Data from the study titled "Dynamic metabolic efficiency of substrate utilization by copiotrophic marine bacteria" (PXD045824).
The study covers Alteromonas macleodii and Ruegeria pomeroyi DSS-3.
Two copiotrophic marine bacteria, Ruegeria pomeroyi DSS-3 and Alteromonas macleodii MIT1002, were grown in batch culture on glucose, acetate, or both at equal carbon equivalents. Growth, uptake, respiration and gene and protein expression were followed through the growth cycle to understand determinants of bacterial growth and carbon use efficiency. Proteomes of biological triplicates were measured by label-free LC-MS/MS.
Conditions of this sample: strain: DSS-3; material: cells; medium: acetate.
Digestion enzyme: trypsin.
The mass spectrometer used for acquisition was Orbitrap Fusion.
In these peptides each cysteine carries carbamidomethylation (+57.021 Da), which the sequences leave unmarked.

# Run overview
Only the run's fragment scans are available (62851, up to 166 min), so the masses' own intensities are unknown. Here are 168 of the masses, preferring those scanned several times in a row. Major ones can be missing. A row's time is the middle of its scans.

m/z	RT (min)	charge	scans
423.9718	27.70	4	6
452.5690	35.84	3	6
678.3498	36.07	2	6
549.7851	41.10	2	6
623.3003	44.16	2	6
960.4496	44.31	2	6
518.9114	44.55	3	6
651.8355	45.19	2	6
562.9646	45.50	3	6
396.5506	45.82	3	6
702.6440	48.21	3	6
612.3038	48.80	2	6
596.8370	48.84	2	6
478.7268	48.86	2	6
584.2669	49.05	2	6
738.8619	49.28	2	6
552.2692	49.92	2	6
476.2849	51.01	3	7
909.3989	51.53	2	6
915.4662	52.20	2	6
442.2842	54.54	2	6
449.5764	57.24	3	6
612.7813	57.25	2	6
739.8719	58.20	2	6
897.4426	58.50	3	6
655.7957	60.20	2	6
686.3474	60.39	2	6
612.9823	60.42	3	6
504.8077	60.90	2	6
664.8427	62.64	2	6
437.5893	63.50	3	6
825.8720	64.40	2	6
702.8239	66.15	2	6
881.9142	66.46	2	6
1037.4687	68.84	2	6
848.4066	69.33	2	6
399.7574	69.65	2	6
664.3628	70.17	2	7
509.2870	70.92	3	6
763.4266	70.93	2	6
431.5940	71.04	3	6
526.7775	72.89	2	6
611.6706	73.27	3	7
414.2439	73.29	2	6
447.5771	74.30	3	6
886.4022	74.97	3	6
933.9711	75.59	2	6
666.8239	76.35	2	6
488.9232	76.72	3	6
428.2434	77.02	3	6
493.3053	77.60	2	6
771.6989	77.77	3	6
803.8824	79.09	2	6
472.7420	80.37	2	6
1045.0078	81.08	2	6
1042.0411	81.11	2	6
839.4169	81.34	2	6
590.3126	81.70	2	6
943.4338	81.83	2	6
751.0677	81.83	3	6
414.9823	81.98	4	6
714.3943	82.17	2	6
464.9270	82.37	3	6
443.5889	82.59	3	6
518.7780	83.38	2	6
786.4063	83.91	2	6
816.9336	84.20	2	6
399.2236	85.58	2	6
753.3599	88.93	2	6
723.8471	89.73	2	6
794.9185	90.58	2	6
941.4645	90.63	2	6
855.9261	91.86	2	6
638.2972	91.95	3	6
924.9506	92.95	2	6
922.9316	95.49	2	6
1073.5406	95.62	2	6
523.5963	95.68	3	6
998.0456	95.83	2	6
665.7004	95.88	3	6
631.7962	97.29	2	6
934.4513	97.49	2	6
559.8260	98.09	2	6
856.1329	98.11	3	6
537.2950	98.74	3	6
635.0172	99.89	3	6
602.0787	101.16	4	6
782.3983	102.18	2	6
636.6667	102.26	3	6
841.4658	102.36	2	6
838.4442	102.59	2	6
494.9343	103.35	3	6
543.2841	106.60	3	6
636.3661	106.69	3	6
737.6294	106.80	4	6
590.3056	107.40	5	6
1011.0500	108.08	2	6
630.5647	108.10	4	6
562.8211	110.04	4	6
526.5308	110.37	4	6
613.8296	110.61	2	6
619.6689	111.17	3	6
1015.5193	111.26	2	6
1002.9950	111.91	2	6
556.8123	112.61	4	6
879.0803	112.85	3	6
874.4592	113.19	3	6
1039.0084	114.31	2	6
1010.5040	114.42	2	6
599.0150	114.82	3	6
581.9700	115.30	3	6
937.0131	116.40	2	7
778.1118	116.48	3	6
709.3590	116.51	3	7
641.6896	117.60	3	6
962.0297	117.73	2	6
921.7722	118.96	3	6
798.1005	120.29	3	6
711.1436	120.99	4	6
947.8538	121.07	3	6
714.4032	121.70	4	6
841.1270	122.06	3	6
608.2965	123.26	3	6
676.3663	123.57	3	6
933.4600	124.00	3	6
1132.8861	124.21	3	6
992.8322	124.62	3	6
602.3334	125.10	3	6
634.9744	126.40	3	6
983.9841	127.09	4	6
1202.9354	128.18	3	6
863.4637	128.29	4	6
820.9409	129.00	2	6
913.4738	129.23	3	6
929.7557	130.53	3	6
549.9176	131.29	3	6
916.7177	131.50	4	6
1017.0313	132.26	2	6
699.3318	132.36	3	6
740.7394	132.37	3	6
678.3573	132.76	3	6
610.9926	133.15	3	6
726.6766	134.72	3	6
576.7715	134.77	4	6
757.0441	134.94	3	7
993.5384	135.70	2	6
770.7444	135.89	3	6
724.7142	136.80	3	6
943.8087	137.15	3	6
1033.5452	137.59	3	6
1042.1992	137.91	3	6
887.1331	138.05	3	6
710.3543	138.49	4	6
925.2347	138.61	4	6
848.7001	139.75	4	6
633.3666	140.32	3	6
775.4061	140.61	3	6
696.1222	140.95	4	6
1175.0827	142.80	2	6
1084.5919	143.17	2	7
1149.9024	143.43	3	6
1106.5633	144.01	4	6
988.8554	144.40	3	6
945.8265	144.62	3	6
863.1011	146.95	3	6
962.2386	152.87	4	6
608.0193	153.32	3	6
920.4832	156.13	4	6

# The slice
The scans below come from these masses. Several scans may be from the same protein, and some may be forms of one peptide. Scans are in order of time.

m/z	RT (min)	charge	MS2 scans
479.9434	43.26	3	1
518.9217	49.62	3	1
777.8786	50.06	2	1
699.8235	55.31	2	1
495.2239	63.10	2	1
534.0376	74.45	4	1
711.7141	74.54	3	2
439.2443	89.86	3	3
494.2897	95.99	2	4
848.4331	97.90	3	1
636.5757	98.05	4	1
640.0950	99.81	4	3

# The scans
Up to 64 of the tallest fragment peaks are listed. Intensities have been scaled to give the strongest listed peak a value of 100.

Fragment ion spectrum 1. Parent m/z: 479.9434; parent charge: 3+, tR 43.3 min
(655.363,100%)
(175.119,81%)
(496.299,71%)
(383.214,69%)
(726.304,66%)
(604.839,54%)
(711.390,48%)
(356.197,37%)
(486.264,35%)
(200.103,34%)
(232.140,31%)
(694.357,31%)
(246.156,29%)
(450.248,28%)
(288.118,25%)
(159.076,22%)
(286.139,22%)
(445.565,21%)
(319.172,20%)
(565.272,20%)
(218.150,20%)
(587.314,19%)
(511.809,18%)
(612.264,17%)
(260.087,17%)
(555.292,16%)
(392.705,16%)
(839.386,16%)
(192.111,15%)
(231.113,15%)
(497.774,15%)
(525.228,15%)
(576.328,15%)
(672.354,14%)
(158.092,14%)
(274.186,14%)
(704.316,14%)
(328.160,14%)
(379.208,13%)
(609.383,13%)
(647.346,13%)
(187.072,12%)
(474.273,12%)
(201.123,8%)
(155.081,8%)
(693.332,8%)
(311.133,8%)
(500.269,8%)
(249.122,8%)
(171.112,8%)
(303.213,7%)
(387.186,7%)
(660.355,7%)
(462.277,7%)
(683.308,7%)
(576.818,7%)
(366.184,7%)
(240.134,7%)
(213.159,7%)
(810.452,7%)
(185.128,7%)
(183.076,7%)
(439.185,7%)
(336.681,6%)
What each peak is:
175.119	y1
232.140	y2
711.390	y6
356.197	y6++
810.452	y7
462.277	y8++
511.809	y9++
576.328	y10++
604.839	y11++
655.363	y12++
158.092	y1-NH3
694.357	y6-NH3
474.273	p-NH3+++
286.139	internal GEV
288.118	internal TGE
387.186	internal TGEV
Candidate sequences: {"KTGEVLVPPREGR": "99%"}

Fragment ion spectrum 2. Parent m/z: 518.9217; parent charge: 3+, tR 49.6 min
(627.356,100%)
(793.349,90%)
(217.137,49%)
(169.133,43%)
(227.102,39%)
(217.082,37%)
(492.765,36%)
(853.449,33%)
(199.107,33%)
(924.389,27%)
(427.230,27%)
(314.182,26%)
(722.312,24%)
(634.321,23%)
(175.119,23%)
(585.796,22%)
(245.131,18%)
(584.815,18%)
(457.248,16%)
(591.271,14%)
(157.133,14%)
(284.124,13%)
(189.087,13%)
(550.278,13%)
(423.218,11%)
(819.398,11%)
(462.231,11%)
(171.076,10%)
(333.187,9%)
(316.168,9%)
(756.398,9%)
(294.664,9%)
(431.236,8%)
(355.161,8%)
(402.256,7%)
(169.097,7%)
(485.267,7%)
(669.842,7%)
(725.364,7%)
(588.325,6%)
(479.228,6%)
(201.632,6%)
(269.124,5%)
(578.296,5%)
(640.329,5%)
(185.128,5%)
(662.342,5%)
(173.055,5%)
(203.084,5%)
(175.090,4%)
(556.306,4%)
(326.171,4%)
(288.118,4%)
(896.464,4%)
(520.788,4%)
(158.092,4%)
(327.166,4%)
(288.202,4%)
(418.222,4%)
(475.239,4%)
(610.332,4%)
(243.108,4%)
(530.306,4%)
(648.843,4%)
What each peak is:
175.119	y1
402.256	y3
201.632	y3++
588.325	y5
294.664	y5++
457.248	y8++
492.765	y9++
550.278	y10++
585.796	y11++
634.321	y12++
423.218	y12+++
669.842	y13++
217.082	b2
288.118	b3
158.092	y1-NH3
896.464	y8-NH3
189.087	a2
284.124	internal DAP
326.171	internal PLD
355.161	internal DAPA
Candidate sequences: {"TDAPADAPLDADARR": "99%"}
Likely also present: ALPEPVQQR, charge 2, m/z 519.29; its peaks: b2 185.128, y3 431.236, y4 530.306, y5 627.356, y6 756.398, y7 853.449

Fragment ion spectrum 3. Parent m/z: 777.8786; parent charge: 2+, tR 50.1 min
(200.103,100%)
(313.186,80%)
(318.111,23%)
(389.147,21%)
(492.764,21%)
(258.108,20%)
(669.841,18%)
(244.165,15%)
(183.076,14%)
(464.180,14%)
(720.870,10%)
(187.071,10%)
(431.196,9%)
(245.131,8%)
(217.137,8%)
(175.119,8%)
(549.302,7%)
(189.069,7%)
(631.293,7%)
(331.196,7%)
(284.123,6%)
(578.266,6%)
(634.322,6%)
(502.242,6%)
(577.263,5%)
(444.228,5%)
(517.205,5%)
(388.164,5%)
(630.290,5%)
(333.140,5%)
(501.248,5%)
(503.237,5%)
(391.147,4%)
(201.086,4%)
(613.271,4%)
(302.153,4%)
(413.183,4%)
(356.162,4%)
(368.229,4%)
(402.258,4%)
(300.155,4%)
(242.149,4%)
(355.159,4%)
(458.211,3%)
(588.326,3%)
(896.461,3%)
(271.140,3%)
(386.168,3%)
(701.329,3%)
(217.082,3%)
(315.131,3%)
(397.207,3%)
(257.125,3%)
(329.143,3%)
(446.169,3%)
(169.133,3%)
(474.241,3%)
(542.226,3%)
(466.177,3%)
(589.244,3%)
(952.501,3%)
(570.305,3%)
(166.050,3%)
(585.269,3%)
Same neutral mass as scan 2, in a different charge state and at about the same time. The peaks in common include that scan's b2, y1, y3, y5, y9++, y12++ and y13++.
What each peak is:
175.119	y1
402.258	y3
588.326	y5
492.764	y9++
634.322	y12++
669.841	y13++
217.082	b2
570.305	y5-H2O
896.461	y8-NH3
Candidate sequences: {"TDAPADAPLDADARR": "90%"}

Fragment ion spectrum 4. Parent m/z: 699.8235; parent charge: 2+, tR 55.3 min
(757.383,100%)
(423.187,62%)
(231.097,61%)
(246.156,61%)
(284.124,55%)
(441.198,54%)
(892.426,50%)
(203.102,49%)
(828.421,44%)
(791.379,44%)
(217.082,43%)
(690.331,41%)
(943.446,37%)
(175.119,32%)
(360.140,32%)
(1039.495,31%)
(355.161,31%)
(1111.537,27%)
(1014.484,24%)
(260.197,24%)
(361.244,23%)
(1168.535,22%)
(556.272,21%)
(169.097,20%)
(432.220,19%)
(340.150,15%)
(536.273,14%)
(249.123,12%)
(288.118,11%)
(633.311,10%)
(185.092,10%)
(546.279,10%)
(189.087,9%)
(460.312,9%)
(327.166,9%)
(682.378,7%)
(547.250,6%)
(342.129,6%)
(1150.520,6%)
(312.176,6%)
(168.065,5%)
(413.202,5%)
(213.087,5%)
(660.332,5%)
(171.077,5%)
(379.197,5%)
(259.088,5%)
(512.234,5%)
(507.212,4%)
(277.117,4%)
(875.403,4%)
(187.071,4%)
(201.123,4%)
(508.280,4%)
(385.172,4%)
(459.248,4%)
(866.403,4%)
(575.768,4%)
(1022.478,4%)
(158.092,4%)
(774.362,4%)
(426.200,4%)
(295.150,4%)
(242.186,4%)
Against scan 3, the neutral mass is about 156.11 Da lighter. Shared peaks include scan 3's b2 and y1. Moved by the same mass, divided by the ion's charge: scan 3's y5 to 432.220 (y4 here), y12++ to 556.272 (y11++ here).
What each peak is:
175.119	y1
246.156	y2
432.220	y4
547.250	y5
660.332	y6
757.383	y7
379.197	y7++
828.421	y8
943.446	y9
1014.484	y10
1111.537	y11
556.272	y11++
217.082	b2
288.118	b3
385.172	b4
158.092	y1-NH3
189.087	a2
284.124	internal DAP
355.161	internal DAPA
512.234	internal PLDAD
Candidate sequences: {"TDAPADAPLDADAR": "90%", "TEEFTTGSSFHR": "5%"}
The fragments do not clearly separate these candidates.

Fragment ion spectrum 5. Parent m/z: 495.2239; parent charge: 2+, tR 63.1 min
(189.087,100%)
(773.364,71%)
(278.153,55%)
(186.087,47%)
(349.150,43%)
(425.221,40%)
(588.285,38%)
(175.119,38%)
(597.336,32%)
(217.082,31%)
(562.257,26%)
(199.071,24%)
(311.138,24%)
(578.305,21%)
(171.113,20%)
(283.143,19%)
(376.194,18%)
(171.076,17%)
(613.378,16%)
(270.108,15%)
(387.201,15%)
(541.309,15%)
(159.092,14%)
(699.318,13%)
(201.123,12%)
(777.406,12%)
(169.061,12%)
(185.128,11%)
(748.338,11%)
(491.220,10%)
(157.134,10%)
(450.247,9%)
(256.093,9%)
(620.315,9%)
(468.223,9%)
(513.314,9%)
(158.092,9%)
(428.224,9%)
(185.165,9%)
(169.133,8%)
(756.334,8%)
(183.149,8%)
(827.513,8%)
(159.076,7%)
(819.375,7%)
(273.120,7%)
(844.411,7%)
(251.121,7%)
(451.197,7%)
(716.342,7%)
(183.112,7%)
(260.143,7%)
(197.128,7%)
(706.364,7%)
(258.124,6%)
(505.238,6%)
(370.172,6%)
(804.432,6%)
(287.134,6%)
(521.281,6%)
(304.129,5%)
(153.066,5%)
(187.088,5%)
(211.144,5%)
What each peak is:
278.153	y2
425.221	y3
588.285	y4
716.342	y5
773.364	y6
217.082	b2
260.143	y2-H2O
699.318	y5-NH3
756.334	y6-NH3
199.071	b2-H2O
256.093	b3-H2O
189.087	a2
287.134	internal TGQ
349.150	internal GQY
Candidate sequences: {"DTGQYFMK": "99%"}
Likely also present: LKPGDPVAQGAGFAR, charge 3, m/z 495.27; its peaks: y1 175.119, y4 450.247, y5 521.281, y6 578.305, y7 706.364

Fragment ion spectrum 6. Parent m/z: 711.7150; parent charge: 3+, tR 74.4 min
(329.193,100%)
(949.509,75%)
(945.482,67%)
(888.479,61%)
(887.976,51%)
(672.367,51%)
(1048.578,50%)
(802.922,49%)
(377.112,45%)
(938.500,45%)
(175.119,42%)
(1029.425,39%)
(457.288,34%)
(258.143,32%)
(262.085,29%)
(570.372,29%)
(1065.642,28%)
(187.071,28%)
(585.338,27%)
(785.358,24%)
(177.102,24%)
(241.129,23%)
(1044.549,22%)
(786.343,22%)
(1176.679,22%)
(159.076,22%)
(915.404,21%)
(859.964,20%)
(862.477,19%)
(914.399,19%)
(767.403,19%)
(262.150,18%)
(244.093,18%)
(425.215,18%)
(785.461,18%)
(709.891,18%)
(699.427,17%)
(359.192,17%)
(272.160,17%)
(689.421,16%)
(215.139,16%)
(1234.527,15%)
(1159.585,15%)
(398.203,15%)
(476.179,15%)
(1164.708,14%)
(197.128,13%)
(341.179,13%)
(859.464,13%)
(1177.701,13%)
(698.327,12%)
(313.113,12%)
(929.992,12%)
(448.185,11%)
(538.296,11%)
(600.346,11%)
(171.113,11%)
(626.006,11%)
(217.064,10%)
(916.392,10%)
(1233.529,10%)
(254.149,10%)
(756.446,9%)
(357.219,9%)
What each peak is:
175.119	y1
329.193	y3
457.288	y4
570.372	y5
862.477	y7
949.509	y8
1048.578	y9
1176.679	y10
709.891	y12++
767.403	y13++
802.922	y14++
859.464	y15++
887.976	y16++
938.500	y17++
626.006	y17+++
258.143	b3
359.192	b4
929.992	y17-NH3++
341.179	b4-H2O
398.203	b5-H2O
159.076	internal TG
171.113	internal GL
197.128	internal LT-H2O
215.139	internal LT
254.149	internal GLT-H2O
272.160	internal GLT
859.964	y15++ isotope
888.479	y16++ isotope
Candidate sequences: {"SGLTGLADNQKVSYELKPGR": "99%"}
Likely also present: GEGFDESCLYSR, charge 2, m/z 710.30; its peaks: b2 187.071, b3 244.093, y2 262.150, y3 425.215, y4 538.296, y5 698.327, y6 785.358, y7 914.399, y8 1029.425

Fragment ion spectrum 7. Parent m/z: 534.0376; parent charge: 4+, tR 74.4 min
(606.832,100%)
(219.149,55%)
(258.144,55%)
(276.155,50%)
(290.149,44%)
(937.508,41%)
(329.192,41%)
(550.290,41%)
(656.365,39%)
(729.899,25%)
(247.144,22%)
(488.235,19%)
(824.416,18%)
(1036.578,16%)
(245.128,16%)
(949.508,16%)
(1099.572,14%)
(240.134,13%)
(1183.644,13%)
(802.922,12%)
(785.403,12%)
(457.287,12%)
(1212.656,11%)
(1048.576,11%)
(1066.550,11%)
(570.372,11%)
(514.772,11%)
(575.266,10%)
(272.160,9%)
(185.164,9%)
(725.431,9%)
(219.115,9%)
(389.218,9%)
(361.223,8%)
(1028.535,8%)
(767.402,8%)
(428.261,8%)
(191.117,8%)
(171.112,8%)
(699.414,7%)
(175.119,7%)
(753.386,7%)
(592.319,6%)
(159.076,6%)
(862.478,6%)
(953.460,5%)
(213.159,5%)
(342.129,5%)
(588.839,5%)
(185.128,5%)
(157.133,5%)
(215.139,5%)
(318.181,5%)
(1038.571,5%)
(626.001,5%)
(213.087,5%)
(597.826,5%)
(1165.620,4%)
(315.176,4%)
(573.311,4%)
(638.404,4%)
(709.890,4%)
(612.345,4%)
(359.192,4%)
The same neutral mass as scan 6, in a different charge state and at about the same time. The peaks in common include that scan's y5, y7, y8, y9, y12++, y13++, y14++ and y17+++.
What each peak is:
175.119	y1
329.192	y3
457.287	y4
570.372	y5
699.414	y6
862.478	y7
949.508	y8
1048.576	y9
588.839	y10++
709.890	y12++
767.402	y13++
802.922	y14++
573.311	y15+++
592.319	y16+++
626.001	y17+++
258.144	b3
359.192	b4
240.134	b3-H2O
272.160	internal GLT
Candidate sequences: {"SGLTGLADNQKVSYELKPGR": "99%"}
Likely also present: AAFVLASRPISPDEK, charge 3, m/z 534.29; its peaks: y2 276.155, b3 290.149, b4 389.218, y4 488.235, y5 575.266, y7 785.403, y9 1028.535, y10 1099.572, y11 1212.656

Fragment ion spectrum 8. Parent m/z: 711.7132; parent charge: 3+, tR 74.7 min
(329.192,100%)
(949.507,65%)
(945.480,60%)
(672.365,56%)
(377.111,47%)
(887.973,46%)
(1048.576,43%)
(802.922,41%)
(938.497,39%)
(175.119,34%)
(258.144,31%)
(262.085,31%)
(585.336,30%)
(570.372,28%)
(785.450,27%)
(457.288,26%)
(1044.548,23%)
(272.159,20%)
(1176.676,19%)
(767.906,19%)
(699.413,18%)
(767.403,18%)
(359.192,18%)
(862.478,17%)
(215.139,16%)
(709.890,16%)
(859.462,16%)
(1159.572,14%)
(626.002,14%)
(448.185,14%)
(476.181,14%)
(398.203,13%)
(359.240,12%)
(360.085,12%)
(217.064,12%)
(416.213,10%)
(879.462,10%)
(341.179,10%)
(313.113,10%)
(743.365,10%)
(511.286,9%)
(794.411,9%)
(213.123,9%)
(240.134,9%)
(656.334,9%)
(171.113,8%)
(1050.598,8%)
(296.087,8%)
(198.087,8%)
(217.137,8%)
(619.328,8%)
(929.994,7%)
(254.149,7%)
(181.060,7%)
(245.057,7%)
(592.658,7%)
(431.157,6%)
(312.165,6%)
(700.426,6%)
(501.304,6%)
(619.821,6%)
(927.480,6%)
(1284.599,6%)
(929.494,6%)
The same neutral mass as scan 7, in a different charge state and at about the same time. Recurring here: that scan's y6, y7, y8, y9, y12++, y13++, y14++ and y17+++.
What each peak is:
175.119	y1
329.192	y3
457.288	y4
570.372	y5
699.413	y6
862.478	y7
949.507	y8
1048.576	y9
1176.676	y10
709.890	y12++
767.403	y13++
802.922	y14++
859.462	y15++
887.973	y16++
938.497	y17++
626.002	y17+++
258.144	b3
359.192	b4
416.213	b5
312.165	y3-NH3
794.411	y14-NH3++
879.462	y16-NH3++
929.494	y17-H2O++
240.134	b3-H2O
341.179	b4-H2O
398.203	b5-H2O
511.286	b6-H2O
171.113	internal GL
215.139	internal LT
254.149	internal GLT-H2O
272.159	internal GLT
767.906	y13++ isotope
929.994	y17-H2O++ isotope
Candidate sequences: {"SGLTGLADNQKVSYELKPGR": "99%"}
Likely also present: M[+15.9949]NDVCISPEALR, charge 2, m/z 710.83; its peaks: b2 262.085, y3 359.240, b3 377.111, b4 476.181, y5 585.336, y6 672.365, y7 785.450, y8 945.480, y9 1044.548, y10 1159.572

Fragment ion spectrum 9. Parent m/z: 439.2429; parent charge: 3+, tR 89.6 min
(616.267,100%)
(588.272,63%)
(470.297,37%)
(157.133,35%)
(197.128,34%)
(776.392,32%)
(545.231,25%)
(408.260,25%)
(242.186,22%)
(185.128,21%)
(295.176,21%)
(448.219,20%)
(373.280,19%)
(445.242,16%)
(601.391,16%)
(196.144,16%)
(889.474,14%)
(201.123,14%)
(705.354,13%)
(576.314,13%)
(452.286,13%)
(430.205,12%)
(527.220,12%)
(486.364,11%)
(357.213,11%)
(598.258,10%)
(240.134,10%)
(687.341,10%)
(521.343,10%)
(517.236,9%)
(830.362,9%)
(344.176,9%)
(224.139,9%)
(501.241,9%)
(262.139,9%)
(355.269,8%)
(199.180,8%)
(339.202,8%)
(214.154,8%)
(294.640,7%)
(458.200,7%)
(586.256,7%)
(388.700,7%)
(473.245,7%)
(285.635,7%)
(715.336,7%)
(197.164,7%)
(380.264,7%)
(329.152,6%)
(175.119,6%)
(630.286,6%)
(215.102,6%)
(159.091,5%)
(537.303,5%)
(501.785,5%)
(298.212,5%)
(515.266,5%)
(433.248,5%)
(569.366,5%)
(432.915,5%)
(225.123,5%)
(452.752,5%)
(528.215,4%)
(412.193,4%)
What each peak is:
373.280	y3
486.364	y4
601.391	y5
458.200	b4
545.231	b5
616.267	b6
715.336	b7
830.362	b8
355.269	y3-H2O
527.220	b5-H2O
598.258	b6-H2O
430.205	a4
517.236	a5
588.272	a6
687.341	a7
357.213	internal DLK
470.297	internal DLKL
Candidate sequences: {"DGRESAVDLKLL": "99%"}
Likely also present: QLALLAEKWDK, charge 3, m/z 438.92; its peaks: y2 262.139, y3 448.219, y4 576.314, y5 705.354, y6 776.392, y7 889.474

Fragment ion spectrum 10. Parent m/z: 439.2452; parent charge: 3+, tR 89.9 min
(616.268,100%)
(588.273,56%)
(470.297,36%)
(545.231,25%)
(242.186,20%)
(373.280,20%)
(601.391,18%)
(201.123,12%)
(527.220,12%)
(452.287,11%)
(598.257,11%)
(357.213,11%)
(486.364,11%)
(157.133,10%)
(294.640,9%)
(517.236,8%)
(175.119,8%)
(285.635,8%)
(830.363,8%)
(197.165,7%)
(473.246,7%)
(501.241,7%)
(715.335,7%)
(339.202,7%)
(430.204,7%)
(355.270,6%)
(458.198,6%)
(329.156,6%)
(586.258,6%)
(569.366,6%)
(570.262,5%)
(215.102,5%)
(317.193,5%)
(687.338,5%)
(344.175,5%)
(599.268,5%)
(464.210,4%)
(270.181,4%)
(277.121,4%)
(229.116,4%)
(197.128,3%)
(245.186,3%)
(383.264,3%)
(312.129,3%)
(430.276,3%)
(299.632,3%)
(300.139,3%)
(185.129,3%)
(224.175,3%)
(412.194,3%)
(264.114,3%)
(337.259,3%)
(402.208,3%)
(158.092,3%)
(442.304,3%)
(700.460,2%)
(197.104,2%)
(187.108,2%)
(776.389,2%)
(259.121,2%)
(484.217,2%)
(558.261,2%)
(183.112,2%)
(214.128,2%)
Same precursor as scan 9 and at about the same time. The peaks in common include scan 9's b4, b5, b6, b7, b8, y3, y4 and y5.
What each peak is:
245.186	y2
373.280	y3
486.364	y4
601.391	y5
700.460	y6
329.156	b3
458.198	b4
545.231	b5
616.268	b6
715.335	b7
830.363	b8
355.270	y3-H2O
312.129	b3-NH3
527.220	b5-H2O
264.114	b5-H2O++
598.257	b6-H2O
299.632	b6-H2O++
430.204	a4
517.236	a5
588.273	a6
687.338	a7
187.108	internal VD-CO
201.123	internal DL-CO
214.128	internal GR
215.102	internal VD
229.116	internal DL
242.186	internal LK
357.213	internal DLK
470.297	internal DLKL
Candidate sequences: {"DGRESAVDLKLL": "99%"}

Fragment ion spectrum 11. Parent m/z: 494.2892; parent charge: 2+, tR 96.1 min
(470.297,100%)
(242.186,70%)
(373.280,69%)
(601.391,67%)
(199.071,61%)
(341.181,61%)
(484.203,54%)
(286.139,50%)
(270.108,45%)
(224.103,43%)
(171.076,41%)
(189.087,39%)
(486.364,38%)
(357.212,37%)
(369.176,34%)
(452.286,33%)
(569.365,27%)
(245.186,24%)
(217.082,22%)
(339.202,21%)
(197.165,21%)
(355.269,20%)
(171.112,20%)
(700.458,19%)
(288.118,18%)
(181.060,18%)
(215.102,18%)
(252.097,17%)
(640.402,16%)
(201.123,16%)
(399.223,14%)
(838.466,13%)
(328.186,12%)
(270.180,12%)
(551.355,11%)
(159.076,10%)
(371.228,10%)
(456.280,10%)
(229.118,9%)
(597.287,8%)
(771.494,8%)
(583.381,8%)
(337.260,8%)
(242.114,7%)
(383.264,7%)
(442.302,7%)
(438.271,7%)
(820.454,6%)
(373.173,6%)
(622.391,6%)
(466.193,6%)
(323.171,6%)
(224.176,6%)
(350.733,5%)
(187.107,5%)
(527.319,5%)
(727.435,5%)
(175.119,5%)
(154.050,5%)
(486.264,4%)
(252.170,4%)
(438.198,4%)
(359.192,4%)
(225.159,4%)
Compared with scan 9, the neutral mass is about 328.14 Da lighter. The peaks in common include scan 9's y3, y4 and y5. Moved by the same mass: that scan's b5 to 217.082 (b2 here), b6 to 288.118 (b3 here).
What each peak is:
245.186	y2
373.280	y3
486.364	y4
601.391	y5
700.458	y6
350.733	y6++
771.494	y7
217.082	b2
288.118	b3
355.269	y3-H2O
583.381	y5-H2O
199.071	b2-H2O
270.108	b3-H2O
369.176	b4-H2O
484.203	b5-H2O
597.287	b6-H2O
838.466	b8-H2O
189.087	a2
286.139	internal AVD
328.186	internal VDL
357.212	internal DLK
373.173	internal SAVD
399.223	internal AVDL
456.280	internal VDLK
470.297	internal DLKL
Candidate sequences: {"ESAVDLKLL": "99%"}

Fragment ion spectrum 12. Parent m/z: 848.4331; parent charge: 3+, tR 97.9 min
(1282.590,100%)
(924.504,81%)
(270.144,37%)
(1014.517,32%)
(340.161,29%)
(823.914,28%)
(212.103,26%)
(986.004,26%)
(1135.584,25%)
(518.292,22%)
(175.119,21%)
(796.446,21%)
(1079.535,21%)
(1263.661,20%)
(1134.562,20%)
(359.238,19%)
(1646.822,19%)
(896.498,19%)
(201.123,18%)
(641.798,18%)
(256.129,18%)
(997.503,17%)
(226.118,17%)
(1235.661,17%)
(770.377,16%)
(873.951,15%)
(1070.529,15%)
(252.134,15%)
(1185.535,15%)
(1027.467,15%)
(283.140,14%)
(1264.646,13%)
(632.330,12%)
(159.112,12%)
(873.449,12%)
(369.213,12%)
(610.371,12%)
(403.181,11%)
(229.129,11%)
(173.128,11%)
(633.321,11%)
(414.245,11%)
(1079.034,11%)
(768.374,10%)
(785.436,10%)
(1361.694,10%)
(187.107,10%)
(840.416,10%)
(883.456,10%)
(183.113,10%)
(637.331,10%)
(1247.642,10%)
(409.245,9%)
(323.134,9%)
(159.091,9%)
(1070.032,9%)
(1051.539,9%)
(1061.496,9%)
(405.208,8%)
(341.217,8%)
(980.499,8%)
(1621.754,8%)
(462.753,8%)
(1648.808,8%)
What each peak is:
175.119	y1
405.208	y3
518.292	y4
633.321	y5
770.377	y6
883.456	y7
997.503	y8
1134.562	y9
1247.642	y10
1361.694	y11
1646.822	y14
823.914	y14++
873.449	y15++
986.004	y17++
1014.517	y18++
1079.034	y19++
201.123	b2
1070.529	y19-NH3++
183.113	b2-H2O
270.144	b3-H2O
369.213	b4-H2O
173.128	a2
283.140	internal GPQ
341.217	internal LNL
403.181	internal SSVE
873.951	y15++ isotope
1079.535	y19++ isotope
Candidate sequences: {"ISSVEGPQVGDLNLHNLHDLTER": "99%"}

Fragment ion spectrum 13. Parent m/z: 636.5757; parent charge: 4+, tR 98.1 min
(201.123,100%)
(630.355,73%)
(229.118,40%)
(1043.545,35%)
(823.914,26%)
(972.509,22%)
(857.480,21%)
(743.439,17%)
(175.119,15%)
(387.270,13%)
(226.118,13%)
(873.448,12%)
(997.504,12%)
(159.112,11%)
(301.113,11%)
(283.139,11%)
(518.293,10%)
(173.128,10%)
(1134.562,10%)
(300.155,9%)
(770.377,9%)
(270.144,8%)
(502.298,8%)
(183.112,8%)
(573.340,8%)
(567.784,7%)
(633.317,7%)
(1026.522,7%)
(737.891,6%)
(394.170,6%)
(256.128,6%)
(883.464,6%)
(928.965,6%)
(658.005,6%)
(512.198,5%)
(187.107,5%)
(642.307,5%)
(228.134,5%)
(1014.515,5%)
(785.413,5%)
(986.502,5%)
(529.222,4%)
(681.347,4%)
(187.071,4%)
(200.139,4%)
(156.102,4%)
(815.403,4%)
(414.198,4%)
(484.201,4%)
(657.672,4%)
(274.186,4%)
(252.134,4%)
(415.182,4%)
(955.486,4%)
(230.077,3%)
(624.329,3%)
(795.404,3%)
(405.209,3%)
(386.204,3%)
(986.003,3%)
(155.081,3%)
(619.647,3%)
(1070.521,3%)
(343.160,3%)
The same neutral mass as scan 12, at another charge and at about the same time. Recurring here: that scan's y6, y7, y8, y9, y14++, y15++, y17++ and y18++.
What each peak is:
175.119	y1
405.209	y3
518.293	y4
633.317	y5
770.377	y6
883.464	y7
997.504	y8
1134.562	y9
567.784	y9++
624.329	y10++
681.347	y11++
737.891	y12++
795.404	y13++
823.914	y14++
873.448	y15++
986.003	y17++
657.672	y17+++
1014.515	y18++
201.123	b2
815.403	y14-NH3++
928.965	y16-NH3++
1070.521	y19-NH3++
183.112	b2-H2O
270.144	b3-H2O
173.128	a2
155.081	internal GP
159.112	internal SV-CO
187.071	internal EG
187.107	internal SV
200.139	internal QV-CO
226.118	internal PQ
228.134	internal QV
229.118	internal VE
283.139	internal GPQ
343.160	internal DLN
658.005	y17+++ isotope
986.502	y17++ isotope
Candidate sequences: {"ISSVEGPQVGDLNLHNLHDLTER": "99%"}

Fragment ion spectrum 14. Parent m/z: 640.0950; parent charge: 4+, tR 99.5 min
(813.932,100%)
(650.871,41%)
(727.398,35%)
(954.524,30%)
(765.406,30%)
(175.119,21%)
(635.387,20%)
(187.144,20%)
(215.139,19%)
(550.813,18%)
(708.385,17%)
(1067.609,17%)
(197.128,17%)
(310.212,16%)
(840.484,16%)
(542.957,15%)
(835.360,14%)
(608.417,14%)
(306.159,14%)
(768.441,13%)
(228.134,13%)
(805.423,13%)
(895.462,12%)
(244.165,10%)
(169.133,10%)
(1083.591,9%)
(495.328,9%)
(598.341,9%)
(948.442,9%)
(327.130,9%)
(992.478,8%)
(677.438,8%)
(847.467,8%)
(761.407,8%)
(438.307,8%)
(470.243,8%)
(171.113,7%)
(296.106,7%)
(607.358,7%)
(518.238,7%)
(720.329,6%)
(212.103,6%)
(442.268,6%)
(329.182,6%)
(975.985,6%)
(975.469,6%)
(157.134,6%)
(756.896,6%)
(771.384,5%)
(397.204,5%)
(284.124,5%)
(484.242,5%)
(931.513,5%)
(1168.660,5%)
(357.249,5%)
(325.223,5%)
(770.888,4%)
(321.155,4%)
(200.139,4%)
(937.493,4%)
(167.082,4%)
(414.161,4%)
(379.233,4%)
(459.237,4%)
What each peak is:
175.119	y1
635.387	y5
847.467	y7
550.813	y9++
607.358	y10++
650.871	y11++
708.385	y12++
765.406	y13++
813.932	y14++
542.957	y14+++
895.462	y15++
171.113	b2
495.328	b5
608.417	b6
768.441	b7
931.513	b8
321.155	y2-NH3
1083.591	y9-NH3
756.896	y13-NH3++
805.423	y14-NH3++
379.233	b4-NH3
169.133	internal PV-CO
197.128	internal PV
212.103	internal PN
310.212	internal PVI
325.223	internal VKP
327.130	internal PND
414.161	internal PNDS
438.307	internal KPVI
470.243	internal PVIC
Candidate sequences: {"AVKPVICYPNDSLPRPDLALYR": "99%"}

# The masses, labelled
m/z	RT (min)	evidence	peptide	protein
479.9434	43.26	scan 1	KTGEVLVPPREGR	DUF1989 domain-containing protein (Q5LXE3)
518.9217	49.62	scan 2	TDAPADAPLDADARR	DUF1989 domain-containing protein (Q5LXE3)
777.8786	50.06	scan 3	TDAPADAPLDADARR	DUF1989 domain-containing protein (Q5LXE3)
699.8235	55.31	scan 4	TDAPADAPLDADAR	DUF1989 domain-containing protein (Q5LXE3)
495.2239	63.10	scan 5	DTGQYFMK	DUF1989 domain-containing protein (Q5LXE3)
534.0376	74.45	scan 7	SGLTGLADNQKVSYELKPGR	Cold shock family protein (Q5LWA5)
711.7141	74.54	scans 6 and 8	SGLTGLADNQKVSYELKPGR	Cold shock family protein (Q5LWA5)
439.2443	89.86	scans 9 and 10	DGRESAVDLKLL	Cold shock family protein (Q5LWA5)
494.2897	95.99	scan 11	ESAVDLKLL	Cold shock family protein (Q5LWA5)
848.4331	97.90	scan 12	ISSVEGPQVGDLNLHNLHDLTER	DUF1989 domain-containing protein (Q5LXE3)
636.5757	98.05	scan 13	ISSVEGPQVGDLNLHNLHDLTER	DUF1989 domain-containing protein (Q5LXE3)
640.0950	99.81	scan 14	AVKPVICYPNDSLPRPDLALYR	DUF1989 domain-containing protein (Q5LXE3)

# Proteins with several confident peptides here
- Scans 1, 2, 3, 4, 5, 12, 13 and 14: 6 peptides of DUF1989 domain-containing protein (SPO0365, Q5LXE3). These scans cover residues 2-38, 46-58, 70-92 and 205-212 of its 285 residues.
- Scans 6, 7, 8, 9, 10 and 11: 3 peptides of Cold shock family protein (SPO0437, Q5LWA5). These scans cover residues 37-68 of its 68 residues.